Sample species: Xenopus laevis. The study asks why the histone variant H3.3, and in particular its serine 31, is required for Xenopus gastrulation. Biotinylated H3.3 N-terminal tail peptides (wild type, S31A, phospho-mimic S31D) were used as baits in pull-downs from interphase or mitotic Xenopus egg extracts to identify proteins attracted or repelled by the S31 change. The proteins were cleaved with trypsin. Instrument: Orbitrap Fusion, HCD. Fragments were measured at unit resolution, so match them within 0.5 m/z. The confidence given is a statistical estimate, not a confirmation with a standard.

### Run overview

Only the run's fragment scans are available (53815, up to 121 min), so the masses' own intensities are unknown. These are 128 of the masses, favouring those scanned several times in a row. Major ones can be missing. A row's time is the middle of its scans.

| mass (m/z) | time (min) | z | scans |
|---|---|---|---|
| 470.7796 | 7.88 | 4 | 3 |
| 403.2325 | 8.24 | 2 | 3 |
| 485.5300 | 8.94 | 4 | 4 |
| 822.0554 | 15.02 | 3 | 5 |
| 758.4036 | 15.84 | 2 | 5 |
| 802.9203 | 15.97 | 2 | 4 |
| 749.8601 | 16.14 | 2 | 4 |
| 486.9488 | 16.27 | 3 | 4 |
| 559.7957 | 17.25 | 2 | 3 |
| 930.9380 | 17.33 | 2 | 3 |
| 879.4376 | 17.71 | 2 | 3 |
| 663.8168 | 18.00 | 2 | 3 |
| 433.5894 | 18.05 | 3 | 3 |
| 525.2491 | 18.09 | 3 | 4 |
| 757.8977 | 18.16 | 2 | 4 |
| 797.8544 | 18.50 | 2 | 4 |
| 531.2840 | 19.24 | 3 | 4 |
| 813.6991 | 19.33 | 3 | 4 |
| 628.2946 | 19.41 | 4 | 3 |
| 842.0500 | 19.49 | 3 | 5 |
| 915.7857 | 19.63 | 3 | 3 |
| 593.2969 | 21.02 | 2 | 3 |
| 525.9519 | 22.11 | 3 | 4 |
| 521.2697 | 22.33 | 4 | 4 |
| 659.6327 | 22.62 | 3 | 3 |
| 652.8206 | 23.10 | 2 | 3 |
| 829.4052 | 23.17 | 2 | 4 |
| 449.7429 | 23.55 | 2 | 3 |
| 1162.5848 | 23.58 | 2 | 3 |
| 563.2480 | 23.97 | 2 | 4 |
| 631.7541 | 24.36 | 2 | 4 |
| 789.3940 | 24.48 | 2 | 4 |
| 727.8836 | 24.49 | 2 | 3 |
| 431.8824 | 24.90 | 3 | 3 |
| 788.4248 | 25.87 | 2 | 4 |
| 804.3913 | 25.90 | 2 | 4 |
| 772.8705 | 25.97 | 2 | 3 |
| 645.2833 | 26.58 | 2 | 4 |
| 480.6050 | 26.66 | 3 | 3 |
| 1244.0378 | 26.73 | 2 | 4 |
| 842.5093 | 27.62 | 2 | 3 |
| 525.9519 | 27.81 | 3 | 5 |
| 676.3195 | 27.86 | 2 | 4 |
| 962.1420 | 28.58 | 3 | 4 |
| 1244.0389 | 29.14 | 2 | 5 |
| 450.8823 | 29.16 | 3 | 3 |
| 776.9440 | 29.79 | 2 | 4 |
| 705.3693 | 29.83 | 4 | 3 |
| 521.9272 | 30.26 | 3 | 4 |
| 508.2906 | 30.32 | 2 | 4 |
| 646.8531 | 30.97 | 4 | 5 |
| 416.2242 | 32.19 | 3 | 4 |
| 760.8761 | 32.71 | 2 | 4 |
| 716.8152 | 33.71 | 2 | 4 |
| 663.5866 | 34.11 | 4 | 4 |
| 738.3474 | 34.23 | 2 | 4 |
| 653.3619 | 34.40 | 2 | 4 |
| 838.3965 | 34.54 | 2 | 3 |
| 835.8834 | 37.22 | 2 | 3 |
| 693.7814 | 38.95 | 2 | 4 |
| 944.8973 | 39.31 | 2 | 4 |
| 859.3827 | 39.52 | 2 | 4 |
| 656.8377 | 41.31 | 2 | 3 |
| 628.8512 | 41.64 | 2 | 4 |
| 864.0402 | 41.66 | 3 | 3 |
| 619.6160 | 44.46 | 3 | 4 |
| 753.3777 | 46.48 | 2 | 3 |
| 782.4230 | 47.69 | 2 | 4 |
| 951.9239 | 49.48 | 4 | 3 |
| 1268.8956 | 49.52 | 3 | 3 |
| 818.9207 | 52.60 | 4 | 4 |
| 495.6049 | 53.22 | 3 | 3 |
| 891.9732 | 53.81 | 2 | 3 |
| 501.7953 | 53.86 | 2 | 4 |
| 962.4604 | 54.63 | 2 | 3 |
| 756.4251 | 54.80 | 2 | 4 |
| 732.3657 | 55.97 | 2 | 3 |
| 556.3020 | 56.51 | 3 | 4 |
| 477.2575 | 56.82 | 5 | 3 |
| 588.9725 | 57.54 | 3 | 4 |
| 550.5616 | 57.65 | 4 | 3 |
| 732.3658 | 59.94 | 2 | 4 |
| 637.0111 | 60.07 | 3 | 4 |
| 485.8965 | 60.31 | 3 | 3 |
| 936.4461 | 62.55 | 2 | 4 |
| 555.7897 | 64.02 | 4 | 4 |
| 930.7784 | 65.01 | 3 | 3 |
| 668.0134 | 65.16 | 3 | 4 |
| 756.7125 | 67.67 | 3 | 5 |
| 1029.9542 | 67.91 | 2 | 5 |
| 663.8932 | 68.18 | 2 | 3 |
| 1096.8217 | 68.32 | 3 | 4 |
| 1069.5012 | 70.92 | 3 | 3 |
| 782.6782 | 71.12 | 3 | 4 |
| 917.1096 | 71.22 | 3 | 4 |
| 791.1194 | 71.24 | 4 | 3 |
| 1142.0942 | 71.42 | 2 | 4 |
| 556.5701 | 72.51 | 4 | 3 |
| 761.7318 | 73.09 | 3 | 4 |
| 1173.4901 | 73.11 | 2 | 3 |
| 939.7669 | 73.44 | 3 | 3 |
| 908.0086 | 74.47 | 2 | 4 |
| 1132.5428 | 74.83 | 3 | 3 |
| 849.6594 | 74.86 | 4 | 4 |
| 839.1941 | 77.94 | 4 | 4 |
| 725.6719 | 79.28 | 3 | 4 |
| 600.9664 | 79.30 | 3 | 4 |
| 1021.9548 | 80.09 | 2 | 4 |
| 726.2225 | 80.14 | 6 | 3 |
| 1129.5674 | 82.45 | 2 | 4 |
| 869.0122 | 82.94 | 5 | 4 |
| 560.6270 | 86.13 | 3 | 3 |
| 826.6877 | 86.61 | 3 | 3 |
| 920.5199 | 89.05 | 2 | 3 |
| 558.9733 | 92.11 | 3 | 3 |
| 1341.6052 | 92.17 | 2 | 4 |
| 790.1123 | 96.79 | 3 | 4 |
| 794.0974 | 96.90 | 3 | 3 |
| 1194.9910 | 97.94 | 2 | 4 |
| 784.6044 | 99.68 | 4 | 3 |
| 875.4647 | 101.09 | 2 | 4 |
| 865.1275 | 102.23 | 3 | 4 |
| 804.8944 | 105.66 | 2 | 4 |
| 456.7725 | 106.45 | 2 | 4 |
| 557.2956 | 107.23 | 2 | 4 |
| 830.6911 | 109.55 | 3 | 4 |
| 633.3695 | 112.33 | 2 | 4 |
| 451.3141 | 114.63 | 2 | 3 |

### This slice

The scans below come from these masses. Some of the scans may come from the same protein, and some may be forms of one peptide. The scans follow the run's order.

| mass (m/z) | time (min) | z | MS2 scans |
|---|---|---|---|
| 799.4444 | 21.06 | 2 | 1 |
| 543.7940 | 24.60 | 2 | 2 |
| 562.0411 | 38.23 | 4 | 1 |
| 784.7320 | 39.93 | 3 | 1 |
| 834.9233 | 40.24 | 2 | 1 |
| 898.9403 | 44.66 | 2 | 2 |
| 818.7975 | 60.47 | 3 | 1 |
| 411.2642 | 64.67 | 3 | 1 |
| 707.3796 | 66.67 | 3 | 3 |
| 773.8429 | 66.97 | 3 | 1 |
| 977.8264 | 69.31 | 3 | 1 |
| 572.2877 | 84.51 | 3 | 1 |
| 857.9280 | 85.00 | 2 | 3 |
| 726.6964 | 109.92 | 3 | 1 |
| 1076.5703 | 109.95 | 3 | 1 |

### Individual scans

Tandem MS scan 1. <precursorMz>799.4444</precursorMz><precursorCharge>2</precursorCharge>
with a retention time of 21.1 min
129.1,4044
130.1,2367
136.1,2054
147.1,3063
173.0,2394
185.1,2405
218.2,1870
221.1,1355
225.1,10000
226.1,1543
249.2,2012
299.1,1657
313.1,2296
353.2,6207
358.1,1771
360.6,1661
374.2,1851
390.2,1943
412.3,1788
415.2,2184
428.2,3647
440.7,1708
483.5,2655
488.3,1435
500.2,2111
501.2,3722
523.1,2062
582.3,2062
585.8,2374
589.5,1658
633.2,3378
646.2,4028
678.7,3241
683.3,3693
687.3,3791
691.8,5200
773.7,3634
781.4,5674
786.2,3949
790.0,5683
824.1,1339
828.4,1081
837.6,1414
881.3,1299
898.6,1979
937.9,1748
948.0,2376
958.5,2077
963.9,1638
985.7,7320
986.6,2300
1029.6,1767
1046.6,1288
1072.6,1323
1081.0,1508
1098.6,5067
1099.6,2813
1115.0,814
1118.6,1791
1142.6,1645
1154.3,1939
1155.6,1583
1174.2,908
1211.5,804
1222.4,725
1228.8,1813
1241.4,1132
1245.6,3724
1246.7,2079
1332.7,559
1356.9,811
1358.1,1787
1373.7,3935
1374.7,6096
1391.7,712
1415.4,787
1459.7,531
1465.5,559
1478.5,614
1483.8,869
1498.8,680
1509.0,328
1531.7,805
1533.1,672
Peptide: SHQFLSNTRVPIAK, 99%
Source protein: Propionyl-CoA carboxylase alpha chain, mitochondrial (pcca.L, A0A1L8HH71)
Peak annotations: b2 = 225.1, y9 = 985.7, b3 = 353.2, y10 = 1098.6, y1-H2O = 129.1, y12 = 1373.7, y12++ = 687.3, y11 = 1245.6, b6-NH3 or y6 = 683.3, y4 = 428.2, y1 = 147.1, y10 isotope = 1099.6, b10++ = 585.8, y9 isotope = 986.6, b4 = 500.2, y11 isotope = 1246.7, y8 = 898.6, y2 = 218.2, a10 = 1142.6

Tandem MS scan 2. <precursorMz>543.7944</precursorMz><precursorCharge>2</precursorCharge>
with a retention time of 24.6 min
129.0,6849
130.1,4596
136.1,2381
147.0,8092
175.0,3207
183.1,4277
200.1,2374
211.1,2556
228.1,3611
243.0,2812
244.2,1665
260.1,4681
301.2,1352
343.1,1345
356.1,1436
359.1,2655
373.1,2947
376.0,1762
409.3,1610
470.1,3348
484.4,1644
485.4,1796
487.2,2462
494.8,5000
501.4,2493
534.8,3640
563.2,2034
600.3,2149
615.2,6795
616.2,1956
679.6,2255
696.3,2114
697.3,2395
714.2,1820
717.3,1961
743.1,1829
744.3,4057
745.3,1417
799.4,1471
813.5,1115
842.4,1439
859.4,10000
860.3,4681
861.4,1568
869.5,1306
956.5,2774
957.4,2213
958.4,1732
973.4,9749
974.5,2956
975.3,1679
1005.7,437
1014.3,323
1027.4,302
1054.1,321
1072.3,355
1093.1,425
Peptide: LNDENQLLK, 99%
Source protein: Kinesin-like protein (XB5953084.L, A0A8J0VK45)
Peak annotations: y7 = 859.4, y8 = 973.4, y1 = 147.0, y1-H2O = 129.0, y5 = 615.2, y2 = 260.1, y7 isotope = 860.3, y6 = 744.3, precursor-H2O++ = 534.8, b2 = 228.1, y8 isotope = 974.5, y3 or y6++ = 373.1, b2-NH3 = 211.1, y4 = 501.4, y8++ = 487.2, a2 = 200.1, y5 isotope = 616.2, b6 = 714.2, y3-NH3 = 356.1, y6 isotope = 745.3, b3 = 343.1

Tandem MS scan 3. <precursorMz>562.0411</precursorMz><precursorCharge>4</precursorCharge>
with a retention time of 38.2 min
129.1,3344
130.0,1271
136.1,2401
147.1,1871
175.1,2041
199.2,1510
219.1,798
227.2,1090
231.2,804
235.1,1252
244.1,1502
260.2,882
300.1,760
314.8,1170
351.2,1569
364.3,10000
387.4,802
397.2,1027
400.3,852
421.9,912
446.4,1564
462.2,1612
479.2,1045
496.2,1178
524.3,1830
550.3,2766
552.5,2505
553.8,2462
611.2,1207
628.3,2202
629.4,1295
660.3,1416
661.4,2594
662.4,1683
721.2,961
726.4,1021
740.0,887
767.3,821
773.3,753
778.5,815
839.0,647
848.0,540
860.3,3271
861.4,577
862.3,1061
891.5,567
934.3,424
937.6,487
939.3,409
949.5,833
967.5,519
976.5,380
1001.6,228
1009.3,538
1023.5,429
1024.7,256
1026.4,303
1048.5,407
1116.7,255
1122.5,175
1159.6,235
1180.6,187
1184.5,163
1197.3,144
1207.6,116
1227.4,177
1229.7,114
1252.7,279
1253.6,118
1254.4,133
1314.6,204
Peptide: LIHEDGIIRPYNGSEAQGFK as its M+1 isotope, 99%
Source protein: Vacuolar protein sorting-associated protein 13C isoform X1 (vps13c.L, A0A8J1MMF3)
Peak annotations: b3 = 364.3, y1-H2O = 129.1, y5 = 550.3, y6-H2O = 661.4, immonium Y = 136.1, y1 = 147.1, b9++ = 524.3, y4-NH3 = 462.2, y3 = 351.2, b8++ = 446.4, a2 = 199.2, b2 = 227.2, y4 = 479.2, b13++ = 740.0, b7 = 778.5, b15-H2O++ = 839.0, b8 = 891.5, b15++ = 848.0, y18++ = 1009.3, y9 = 937.6, b18++ = 976.5

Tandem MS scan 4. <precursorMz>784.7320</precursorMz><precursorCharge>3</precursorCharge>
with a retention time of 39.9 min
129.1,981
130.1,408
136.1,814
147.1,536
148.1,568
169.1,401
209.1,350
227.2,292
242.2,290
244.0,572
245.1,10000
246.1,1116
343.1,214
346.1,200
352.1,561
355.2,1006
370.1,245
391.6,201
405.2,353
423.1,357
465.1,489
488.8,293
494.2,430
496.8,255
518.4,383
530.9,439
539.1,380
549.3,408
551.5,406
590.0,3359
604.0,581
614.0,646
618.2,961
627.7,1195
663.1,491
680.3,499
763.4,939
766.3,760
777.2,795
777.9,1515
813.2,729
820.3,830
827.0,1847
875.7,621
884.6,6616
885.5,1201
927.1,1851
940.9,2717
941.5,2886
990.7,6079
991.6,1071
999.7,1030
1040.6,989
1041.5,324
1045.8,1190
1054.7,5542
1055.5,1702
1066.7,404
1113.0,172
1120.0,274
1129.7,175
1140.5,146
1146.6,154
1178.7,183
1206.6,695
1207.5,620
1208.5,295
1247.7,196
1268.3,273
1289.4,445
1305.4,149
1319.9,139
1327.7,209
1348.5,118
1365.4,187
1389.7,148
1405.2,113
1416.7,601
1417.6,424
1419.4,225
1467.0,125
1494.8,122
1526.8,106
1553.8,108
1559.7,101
Peptide: YGVNRTEKEEPIHVDIVQPE, 99%
Source protein: Protein farnesyltransferase/geranylgeranyltransferase type-1 subunit alpha (fnta.S, A9ULW7)
Peak annotations: y2 = 245.1, b15++ = 884.6, b17++ = 990.7, b18++ = 1054.7, b15+++ = 590.0, b16++ = 940.9, b14++ = 827.0, b13++ = 777.9, b16+++ = 627.7, y3-H2O = 355.2, b7 = 820.3, immonium Y = 136.1, b10 = 1206.6, b10 isotope = 1207.5, b12 = 1416.7, b10++ = 604.0, y1 = 148.1, b12 isotope = 1417.6, y18++ = 1066.7, y2-H2O = 227.2, y10 = 1146.6, b13 = 1553.8

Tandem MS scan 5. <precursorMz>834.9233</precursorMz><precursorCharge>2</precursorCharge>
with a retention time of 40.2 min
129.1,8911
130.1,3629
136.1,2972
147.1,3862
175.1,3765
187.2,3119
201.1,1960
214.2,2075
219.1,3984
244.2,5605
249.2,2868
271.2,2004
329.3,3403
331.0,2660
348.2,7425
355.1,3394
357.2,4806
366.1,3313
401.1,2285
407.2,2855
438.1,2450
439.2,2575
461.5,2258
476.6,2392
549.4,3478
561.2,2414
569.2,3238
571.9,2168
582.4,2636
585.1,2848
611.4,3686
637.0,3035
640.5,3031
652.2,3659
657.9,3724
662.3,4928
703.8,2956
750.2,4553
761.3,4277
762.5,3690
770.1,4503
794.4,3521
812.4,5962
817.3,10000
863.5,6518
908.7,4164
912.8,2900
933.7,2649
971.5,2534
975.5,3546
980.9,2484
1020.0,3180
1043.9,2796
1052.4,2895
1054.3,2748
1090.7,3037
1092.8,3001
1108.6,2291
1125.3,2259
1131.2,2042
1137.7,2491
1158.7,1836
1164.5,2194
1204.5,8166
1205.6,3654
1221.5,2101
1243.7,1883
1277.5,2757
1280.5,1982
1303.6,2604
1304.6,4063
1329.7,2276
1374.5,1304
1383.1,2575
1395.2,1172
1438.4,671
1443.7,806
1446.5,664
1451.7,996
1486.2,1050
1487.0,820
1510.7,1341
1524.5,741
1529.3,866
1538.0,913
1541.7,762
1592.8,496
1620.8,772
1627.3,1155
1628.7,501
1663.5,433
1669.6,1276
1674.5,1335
Peptide: MSFVNDLTVTSNGRK, 99%
Source protein: Adipocyte plasma membrane-associated protein (apmap.L, A0A1L8G7U4)
Peak annotations: y1-H2O = 129.1, y11 = 1204.5, b3-H2O = 348.2, y6 = 662.3, y7 = 761.3, b2 = 219.1, y1 = 147.1, y12++ = 652.2, y11 isotope = 1205.6, y9 = 975.5, b3 = 366.1, y10 = 1090.7, y12 = 1303.6, y5 or b5-H2O = 561.2, b10 = 1108.6, b2-H2O = 201.1, y14 = 1538.0

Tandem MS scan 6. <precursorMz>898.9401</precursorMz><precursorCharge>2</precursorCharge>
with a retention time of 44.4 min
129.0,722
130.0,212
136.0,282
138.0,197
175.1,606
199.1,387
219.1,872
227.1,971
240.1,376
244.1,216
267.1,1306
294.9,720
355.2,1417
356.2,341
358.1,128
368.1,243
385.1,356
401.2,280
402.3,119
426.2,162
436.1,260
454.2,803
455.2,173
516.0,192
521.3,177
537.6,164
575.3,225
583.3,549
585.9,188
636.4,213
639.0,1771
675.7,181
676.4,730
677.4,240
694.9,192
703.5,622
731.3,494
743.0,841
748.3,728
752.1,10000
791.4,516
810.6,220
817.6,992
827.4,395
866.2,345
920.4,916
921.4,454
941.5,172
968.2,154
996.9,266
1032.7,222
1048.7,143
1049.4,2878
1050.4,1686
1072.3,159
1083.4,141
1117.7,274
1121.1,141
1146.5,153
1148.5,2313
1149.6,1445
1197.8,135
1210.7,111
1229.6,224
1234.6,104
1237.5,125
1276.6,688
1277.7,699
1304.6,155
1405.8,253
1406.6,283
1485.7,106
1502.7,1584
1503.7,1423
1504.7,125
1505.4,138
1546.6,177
Peptide: YMPEKVEEDTSSILR, 99%
Source protein: Propionyl-CoA carboxylase alpha chain, mitochondrial (pcca.L, A0A1L8HH71)
Peak annotations: y13++ = 752.1, y9 = 1049.4, y10 = 1148.5, y11++ = 639.0, y9 isotope = 1050.4, y13 = 1502.7, y10 isotope = 1149.6, y13 isotope = 1503.7, a2 = 267.1, y14++ = 817.6, y8 = 920.4, y13-H2O++ = 743.0, y6 = 676.4, b6 = 748.3, y11 = 1276.6, y12++ = 703.5, y1 = 175.1, y7 = 791.4, b6-NH3 = 731.3, y8 isotope = 921.4, y3 = 401.2, y12 = 1405.8, y6 isotope = 677.4, y5 = 575.3

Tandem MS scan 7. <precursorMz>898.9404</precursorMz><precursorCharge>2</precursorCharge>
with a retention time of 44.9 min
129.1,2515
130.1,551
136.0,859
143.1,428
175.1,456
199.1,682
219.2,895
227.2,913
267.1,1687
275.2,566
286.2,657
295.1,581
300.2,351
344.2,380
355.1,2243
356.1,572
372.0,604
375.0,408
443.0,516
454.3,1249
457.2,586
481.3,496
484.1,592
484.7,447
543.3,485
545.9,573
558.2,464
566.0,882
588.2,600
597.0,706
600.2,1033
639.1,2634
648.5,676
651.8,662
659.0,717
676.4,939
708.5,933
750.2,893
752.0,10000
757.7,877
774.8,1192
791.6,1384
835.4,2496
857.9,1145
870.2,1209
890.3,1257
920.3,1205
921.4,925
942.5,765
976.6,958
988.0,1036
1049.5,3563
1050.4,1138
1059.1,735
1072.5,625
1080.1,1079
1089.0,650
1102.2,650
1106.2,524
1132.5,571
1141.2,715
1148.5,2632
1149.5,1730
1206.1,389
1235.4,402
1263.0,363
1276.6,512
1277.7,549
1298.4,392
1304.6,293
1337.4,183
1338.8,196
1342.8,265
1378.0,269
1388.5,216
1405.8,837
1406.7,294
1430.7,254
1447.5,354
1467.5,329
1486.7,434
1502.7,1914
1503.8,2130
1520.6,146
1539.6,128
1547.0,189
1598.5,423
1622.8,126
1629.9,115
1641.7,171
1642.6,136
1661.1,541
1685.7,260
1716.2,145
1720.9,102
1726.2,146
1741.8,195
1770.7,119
The same precursor as scan 6. Recurring here: scan 6's y8, y9, y10, y11, y11++, y12, y13 and y13++.
Peptide: YMPEKVEEDTSSILR, 99%
Source protein: Propionyl-CoA carboxylase alpha chain, mitochondrial (pcca.L, A0A1L8HH71)
Peak annotations: y13++ = 752.0, y9 = 1049.5, y11++ = 639.1, y10 = 1148.5, y13 isotope = 1503.8, y13 = 1502.7, y10 isotope = 1149.5, a2 = 267.1, y8 = 920.3, y9 isotope = 1050.4, y6 = 676.4, y10-H2O++ = 566.0, y12 = 1405.8, b2 = 295.1, y11 = 1276.6, y1 = 175.1, y12 isotope = 1406.7, b14 = 1622.8

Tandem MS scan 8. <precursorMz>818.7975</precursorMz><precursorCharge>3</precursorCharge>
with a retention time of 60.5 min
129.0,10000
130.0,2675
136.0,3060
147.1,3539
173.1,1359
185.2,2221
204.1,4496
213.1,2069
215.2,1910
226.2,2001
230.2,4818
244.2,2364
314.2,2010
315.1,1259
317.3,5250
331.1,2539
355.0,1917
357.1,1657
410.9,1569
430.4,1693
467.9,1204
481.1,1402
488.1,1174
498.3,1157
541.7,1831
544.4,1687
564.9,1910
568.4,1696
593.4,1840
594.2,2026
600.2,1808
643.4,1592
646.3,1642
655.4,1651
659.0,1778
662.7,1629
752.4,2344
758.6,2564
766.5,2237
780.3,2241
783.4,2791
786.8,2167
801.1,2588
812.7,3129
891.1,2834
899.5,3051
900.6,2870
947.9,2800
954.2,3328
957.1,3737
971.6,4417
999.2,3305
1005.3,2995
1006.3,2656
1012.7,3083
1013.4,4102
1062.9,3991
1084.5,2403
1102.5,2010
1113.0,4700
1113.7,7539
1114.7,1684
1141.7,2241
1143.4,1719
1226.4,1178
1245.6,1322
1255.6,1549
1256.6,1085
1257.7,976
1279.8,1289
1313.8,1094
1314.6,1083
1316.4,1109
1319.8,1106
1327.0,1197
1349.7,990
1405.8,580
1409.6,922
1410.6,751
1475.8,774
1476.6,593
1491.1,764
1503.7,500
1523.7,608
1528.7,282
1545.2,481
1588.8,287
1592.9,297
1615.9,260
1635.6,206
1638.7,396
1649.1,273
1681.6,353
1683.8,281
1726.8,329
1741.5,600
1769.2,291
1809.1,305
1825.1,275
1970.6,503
Peptide: TQTVGDRLKEAGNINNSLLILGK, 98%
Source protein: Kinesin-like protein (XB5953084.L, A0A8J0VK45)
Peak annotations: y1-H2O = 129.0, y3 = 317.3, b2 = 230.2, y21++ = 1113.0, y2 = 204.1, y9 = 971.6, y20++ = 1062.9, y1 = 147.1, precursor-H2O+++ = 812.7, y19++ or b19++ = 1012.7, b17-H2O++ = 891.1, b3 = 331.1, b5++ = 244.2, b2-NH3 = 213.1, b3-NH3 = 314.2, b10++ = 564.9, y11++ or b11++ = 600.2, y4 = 430.4

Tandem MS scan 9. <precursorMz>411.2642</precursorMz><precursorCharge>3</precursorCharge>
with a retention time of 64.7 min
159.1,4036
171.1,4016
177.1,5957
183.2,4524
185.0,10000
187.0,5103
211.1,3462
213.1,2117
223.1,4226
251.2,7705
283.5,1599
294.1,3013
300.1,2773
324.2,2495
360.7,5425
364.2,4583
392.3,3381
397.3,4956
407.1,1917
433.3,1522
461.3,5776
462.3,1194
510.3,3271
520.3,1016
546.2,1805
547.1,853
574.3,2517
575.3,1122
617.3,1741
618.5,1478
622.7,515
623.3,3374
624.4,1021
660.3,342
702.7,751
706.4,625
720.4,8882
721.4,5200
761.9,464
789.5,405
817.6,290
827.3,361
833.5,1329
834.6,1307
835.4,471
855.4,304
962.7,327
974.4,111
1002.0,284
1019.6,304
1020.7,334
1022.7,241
Peptide: VLGELPLLHIK, 99%
Source protein: Vacuolar protein sorting-associated protein 13C isoform X1 (vps13c.L, A0A8J1MMF3)
Peak annotations: a2 = 185.0, y6 = 720.4, y6++ = 360.7, y6 isotope = 721.4, y3 = 397.3, y5 = 623.3, y4 = 510.3, b2 = 213.1, y7 = 833.5, y5 isotope = 624.4, y8 = 962.7, y9 = 1019.6, b8-H2O = 817.6

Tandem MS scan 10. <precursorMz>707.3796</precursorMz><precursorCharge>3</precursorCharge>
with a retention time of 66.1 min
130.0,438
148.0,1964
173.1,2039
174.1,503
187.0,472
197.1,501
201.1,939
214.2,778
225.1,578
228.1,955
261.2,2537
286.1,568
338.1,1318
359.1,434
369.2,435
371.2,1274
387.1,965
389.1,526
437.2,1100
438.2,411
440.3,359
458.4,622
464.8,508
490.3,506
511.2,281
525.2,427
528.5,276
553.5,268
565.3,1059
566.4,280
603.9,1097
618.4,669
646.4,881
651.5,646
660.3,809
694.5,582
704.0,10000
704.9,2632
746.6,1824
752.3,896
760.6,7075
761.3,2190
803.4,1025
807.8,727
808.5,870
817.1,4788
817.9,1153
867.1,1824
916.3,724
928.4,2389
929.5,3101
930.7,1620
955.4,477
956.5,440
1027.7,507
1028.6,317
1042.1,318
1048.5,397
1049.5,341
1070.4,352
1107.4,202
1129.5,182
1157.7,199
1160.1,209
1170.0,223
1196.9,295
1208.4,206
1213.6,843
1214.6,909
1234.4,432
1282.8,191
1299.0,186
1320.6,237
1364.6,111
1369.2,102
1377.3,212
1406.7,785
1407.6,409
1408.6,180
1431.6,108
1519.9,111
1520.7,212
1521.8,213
Peptide: SLHVKPGETVGEGDLLVQLE, 99%
Source protein: Propionyl-CoA carboxylase alpha chain, mitochondrial (pcca.L, A0A1L8HH71)
Peak annotations: b14++ = 704.0, b15++ = 760.6, b16++ = 817.1, y2 = 261.2, a2 = 173.1, y1 = 148.0, b3 = 338.1, y3-H2O = 371.2, b4 = 437.2, b5 = 565.3, b2 = 201.1, b13++ = 646.4, b14 = 1406.7, y3 = 389.1, y1-H2O = 130.0, b4 isotope = 438.2, b14 isotope = 1407.6, b10 = 1048.5, b5 isotope = 566.4, b11++ = 553.5, b15 = 1519.9

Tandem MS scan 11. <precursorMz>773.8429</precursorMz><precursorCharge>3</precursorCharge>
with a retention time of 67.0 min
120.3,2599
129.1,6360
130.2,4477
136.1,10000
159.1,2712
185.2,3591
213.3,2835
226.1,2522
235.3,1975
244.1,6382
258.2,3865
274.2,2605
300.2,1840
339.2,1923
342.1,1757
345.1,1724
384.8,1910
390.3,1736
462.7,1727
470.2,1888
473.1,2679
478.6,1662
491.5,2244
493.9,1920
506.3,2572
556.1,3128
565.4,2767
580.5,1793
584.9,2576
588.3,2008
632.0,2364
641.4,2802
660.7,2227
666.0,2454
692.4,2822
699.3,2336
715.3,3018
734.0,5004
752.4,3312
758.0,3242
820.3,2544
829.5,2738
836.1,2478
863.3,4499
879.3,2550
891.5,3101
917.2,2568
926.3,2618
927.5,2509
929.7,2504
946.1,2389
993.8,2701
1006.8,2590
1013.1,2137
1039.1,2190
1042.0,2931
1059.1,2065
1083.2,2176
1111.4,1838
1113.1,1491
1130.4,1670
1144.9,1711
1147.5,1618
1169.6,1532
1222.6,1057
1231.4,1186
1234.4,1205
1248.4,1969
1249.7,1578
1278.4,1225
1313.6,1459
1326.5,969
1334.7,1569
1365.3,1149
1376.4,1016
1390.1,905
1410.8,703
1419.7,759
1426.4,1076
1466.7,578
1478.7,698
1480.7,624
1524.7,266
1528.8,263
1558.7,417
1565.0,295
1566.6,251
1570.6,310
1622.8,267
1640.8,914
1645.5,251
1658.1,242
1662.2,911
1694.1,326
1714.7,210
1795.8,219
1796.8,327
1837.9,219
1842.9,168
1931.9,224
Peptide: no confident match

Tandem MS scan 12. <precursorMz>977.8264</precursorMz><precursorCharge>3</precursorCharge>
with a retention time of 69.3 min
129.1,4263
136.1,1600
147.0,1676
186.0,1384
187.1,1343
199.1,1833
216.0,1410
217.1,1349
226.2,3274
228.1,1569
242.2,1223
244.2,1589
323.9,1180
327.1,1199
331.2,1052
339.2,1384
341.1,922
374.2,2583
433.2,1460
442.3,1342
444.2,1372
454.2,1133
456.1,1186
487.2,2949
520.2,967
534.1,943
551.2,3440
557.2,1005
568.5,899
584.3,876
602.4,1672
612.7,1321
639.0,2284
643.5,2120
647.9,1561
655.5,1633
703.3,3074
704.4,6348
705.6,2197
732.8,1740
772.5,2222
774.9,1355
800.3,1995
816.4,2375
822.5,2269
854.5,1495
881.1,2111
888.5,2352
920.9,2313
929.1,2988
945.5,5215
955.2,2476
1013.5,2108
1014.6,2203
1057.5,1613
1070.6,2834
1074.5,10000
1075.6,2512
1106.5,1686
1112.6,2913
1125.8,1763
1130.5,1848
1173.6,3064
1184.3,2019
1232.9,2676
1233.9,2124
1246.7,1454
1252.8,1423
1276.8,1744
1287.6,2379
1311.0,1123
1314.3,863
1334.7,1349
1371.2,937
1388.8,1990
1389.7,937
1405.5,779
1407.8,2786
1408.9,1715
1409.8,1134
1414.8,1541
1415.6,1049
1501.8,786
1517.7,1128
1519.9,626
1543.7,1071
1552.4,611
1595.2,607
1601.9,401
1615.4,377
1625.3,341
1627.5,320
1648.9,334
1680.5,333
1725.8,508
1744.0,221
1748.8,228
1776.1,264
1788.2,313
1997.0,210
Peptide: KPILVSSEESNTEETNVEELTDLNLK, 99%
Source protein: Vacuolar protein sorting-associated protein 13C isoform X1 (vps13c.L, A0A8J1MMF3)
Peak annotations: y9 = 1074.5, y8 = 945.5, y1-H2O = 129.1, b5 = 551.2, b2 = 226.2, y6 = 703.3, y10 = 1173.6, y4 = 487.2, b10 = 1070.6, y3 = 374.2, y9 isotope = 1075.6, y11 = 1287.6, y7 = 816.4, b14++ = 772.5, b12++ = 643.5, y12 = 1388.8, y1 = 147.0, y5 = 602.4, y9-NH3 = 1057.5, y4++ = 244.2, b13 = 1414.8, b8 = 854.5, b3 = 339.2, y2-H2O = 242.2, y13 = 1517.7, b14 = 1543.7, b13 isotope = 1415.6, y12 isotope = 1389.7, y5-H2O = 584.3

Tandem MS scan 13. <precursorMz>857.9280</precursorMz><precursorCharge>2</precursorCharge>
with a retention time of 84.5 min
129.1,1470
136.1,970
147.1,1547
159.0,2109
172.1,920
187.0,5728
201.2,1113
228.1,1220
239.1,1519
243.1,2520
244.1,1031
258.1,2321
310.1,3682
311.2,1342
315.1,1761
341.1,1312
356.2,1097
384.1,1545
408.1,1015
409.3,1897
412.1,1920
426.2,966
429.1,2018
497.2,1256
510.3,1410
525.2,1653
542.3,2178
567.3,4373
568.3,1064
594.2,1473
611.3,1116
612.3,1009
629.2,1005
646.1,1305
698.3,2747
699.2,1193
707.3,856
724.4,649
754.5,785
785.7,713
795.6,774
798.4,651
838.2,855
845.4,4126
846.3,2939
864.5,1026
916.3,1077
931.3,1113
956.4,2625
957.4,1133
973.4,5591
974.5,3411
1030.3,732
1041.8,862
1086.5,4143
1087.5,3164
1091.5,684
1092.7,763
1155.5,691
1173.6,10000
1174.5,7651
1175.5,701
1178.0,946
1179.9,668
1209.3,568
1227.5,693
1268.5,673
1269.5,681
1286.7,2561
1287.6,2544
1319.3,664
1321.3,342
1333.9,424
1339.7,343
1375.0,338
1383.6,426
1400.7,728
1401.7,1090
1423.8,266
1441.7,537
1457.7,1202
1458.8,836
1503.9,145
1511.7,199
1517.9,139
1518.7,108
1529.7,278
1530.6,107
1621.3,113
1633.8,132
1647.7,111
Peptide: DAAGNLSIQFMGTVYK, 99%
Source protein: Propionyl-CoA carboxylase alpha chain, mitochondrial (pcca.L, A0A1L8HH71)
Peak annotations: y10 = 1173.6, y10 isotope = 1174.5, b2 = 187.0, y8 = 973.4, y5 = 567.3, y9 = 1086.5, y7 = 845.4, y2 = 310.1, y8 isotope = 974.5, y9 isotope = 1087.5, y6 = 698.3, y8-NH3 = 956.4, y11 = 1286.7, y11 isotope = 1287.6, b3 = 258.1, b6 = 542.3, a2 = 159.0, b5 = 429.1, b5-NH3 = 412.1, y3 = 409.3, b4 = 315.1, b6-NH3 = 525.2, y1 = 147.1, y1-H2O = 129.1, y4 = 510.3, y13 = 1457.7, y6 isotope = 699.2, y8-NH3 isotope = 957.4, b7-H2O = 611.3, y5 isotope = 568.3, b7 = 629.2, immonium Y = 136.1, y13 isotope = 1458.8, y12 = 1400.7, y10-H2O = 1155.5, y11-NH3 = 1269.5, b8-H2O = 724.4, y12-NH3 = 1383.6, y14-NH3 = 1511.7

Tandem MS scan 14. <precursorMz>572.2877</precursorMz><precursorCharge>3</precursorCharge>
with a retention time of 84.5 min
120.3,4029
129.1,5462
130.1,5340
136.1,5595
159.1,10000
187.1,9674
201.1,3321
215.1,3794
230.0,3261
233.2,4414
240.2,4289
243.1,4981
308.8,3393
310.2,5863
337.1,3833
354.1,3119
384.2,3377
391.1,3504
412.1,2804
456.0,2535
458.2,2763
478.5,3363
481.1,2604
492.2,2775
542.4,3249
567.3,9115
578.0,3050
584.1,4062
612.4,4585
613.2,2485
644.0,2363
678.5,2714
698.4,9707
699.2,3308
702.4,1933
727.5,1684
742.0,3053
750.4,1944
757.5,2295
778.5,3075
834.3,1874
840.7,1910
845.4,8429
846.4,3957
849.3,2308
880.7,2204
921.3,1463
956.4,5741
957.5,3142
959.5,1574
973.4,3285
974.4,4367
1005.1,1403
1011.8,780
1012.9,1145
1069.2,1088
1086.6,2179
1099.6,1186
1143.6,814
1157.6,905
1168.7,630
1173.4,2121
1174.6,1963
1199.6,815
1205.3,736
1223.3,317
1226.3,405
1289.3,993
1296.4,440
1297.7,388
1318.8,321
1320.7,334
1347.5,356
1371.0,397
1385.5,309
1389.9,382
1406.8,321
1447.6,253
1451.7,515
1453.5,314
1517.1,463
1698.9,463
The same neutral mass as scan 13, in a different charge state and at about the same time. The peaks in common include that scan's b2, y2, y5, y6, y7, y8, y9 and y10.
Peptide: DAAGNLSIQFMGTVYK, 99%
Source protein: Propionyl-CoA carboxylase alpha chain, mitochondrial (pcca.L, A0A1L8HH71)
Peak annotations: a2 = 159.1, y6 = 698.4, b2 = 187.1, y5 = 567.3, y7 = 845.4, y2 = 310.2, immonium Y = 136.1, y1-H2O = 129.1, immonium F = 120.3, y7 isotope = 846.4, y6 isotope = 699.2, y8 = 973.4, a3 = 230.0, b5-NH3 = 412.1, y4-H2O = 492.2, y11++ = 644.0, y9 = 1086.6, y10 = 1173.4, y10 isotope = 1174.6

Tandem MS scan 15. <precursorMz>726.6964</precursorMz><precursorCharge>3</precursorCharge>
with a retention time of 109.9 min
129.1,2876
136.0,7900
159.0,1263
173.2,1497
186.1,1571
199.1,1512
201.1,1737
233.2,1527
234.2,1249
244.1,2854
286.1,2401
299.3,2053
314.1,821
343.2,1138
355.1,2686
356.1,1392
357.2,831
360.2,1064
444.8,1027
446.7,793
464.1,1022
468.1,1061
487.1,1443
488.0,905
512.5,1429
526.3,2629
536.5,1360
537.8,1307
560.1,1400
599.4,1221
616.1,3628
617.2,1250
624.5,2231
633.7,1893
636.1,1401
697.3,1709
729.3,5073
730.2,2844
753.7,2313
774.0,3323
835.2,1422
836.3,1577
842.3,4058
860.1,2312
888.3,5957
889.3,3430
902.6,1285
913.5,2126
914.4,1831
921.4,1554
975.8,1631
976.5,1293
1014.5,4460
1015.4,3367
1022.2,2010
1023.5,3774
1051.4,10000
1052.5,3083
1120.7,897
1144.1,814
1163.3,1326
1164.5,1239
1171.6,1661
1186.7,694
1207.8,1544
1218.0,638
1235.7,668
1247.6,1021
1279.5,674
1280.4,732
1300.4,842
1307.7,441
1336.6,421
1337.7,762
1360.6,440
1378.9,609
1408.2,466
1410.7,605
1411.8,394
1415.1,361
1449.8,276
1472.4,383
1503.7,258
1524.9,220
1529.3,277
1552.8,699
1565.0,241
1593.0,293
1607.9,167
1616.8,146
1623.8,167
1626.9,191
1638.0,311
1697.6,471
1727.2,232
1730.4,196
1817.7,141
Peptide: DLREEMNYITAIIEDQPK, 99%
Source protein: Protein farnesyltransferase/geranylgeranyltransferase type-1 subunit alpha (fnta.S, A9ULW7)
Peak annotations: b8 = 1051.4, immonium Y = 136.0, b7 = 888.3, y6 = 729.3, y9 = 1014.5, y7 = 842.3, y5 = 616.1, b7 isotope = 889.3, y9 isotope = 1015.4, b8 isotope = 1052.5, y1-H2O = 129.1, y2 = 244.1, y6 isotope = 730.2, y3-NH3 = 355.1, b8++ = 526.3, y8 = 913.5, b10++ = 633.7, a2 = 201.1, y16++ = 975.8, y4 = 487.1, y5 isotope = 617.2, b7++ = 444.8, b11 = 1336.6, b12 = 1449.8

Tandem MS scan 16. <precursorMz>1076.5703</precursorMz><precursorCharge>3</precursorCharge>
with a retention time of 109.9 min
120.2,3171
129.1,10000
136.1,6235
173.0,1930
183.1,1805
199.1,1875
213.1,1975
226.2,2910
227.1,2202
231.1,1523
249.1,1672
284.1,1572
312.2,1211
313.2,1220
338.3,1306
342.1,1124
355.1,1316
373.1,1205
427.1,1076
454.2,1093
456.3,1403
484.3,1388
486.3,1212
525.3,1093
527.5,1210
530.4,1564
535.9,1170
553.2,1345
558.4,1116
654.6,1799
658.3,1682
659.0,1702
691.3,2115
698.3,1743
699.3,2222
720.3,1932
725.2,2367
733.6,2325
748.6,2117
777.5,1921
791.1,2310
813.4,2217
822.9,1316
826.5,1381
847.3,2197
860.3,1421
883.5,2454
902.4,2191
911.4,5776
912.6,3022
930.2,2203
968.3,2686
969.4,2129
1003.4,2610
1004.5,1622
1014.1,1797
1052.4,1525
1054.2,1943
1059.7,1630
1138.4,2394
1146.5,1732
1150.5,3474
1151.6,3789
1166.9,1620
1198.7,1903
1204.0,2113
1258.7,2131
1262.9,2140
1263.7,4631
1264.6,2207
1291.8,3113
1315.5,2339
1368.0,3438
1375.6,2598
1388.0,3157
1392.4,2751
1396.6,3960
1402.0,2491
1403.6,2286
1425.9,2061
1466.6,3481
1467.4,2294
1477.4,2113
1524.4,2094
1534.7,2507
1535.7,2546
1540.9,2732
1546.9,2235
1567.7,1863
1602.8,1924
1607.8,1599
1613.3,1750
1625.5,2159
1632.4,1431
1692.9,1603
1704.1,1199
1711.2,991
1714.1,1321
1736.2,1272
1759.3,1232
Peptide: RLNEGELVGPESLANIGDVLFTGTADGQILK as its M+1 isotope, 90%
Source protein: Adipocyte plasma membrane-associated protein (apmap.L, A0A1L8G7U4)
Peak annotations: a1 or y1-H2O = 129.1, b8 = 911.4, y12 = 1263.7, y11 = 1150.5, immonium F = 120.2, b8 isotope = 912.6, b30++ = 1540.9, b9 = 968.3, y10 = 1003.4, y15 = 1534.7, b14++ = 733.6, b6 = 699.3, b16++ = 847.3, y9 = 902.4, y10 isotope = 1004.5, b16 = 1692.9, b8++ = 456.3, b5-NH3 = 553.2, y3 or y7++ = 373.1, y5 = 558.4

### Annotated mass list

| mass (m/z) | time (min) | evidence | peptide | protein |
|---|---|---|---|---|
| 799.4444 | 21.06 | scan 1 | SHQFLSNTRVPIAK | pcca.L |
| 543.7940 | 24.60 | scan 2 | LNDENQLLK | Kinesin-like protein (A0A8J0VK45) |
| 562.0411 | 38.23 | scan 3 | LIHEDGIIRPYNGSEAQGFK as its M+1 isotope | vps13c.L |
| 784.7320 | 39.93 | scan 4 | YGVNRTEKEEPIHVDIVQPE | fnta.S |
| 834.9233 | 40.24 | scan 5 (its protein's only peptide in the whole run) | MSFVNDLTVTSNGRK | apmap.L (rests on one peptide) |
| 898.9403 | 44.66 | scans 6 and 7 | YMPEKVEEDTSSILR | pcca.L |
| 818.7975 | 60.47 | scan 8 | TQTVGDRLKEAGNINNSLLILGK | Kinesin-like protein (A0A8J0VK45) |
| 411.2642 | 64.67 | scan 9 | VLGELPLLHIK | vps13c.L |
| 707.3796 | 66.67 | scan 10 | SLHVKPGETVGEGDLLVQLE | pcca.L |
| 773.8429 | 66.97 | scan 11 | no label | - |
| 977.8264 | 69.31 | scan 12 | KPILVSSEESNTEETNVEELTDLNLK | vps13c.L |
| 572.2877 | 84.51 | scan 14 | DAAGNLSIQFMGTVYK | pcca.L |
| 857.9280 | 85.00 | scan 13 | DAAGNLSIQFMGTVYK | pcca.L |
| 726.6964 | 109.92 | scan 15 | DLREEMNYITAIIEDQPK | fnta.S |
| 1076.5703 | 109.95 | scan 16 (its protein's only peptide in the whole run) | RLNEGELVGPESLANIGDVLFTGTADGQILK as its M+1 isotope | apmap.L (rests on one peptide) |

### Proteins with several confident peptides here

- Scans 1, 6, 7, 10, 13 and 14: 4 peptides of Propionyl-CoA carboxylase alpha chain, mitochondrial (pcca.L, A0A1L8HH71). These scans cover residues 536-549, 616-631, 645-659 and 705-724 of its 724 residues.
- Scans 2 and 8: 2 peptides of Kinesin-like protein (XB5953084.L, A0A8J0VK45). These scans cover residues 405-427 and 712-720 of its 814 residues.
- Scans 3, 9 and 12: 3 peptides of Vacuolar protein sorting-associated protein 13C isoform X1 (vps13c.L, A0A8J1MMF3). These scans cover residues 806-816, 900-925 and 3614-3633 of its 3768 residues.
- Scans 4 and 15: 2 peptides of Protein farnesyltransferase/geranylgeranyltransferase type-1 subunit alpha (fnta.S, A9ULW7). These scans cover residues 140-157 and 360-379 of its 379 residues.
- Scans 5 and 16: 2 peptides of Adipocyte plasma membrane-associated protein (apmap.L, A0A1L8G7U4). These scans cover residues 94-124 and 198-212 of its 417 residues.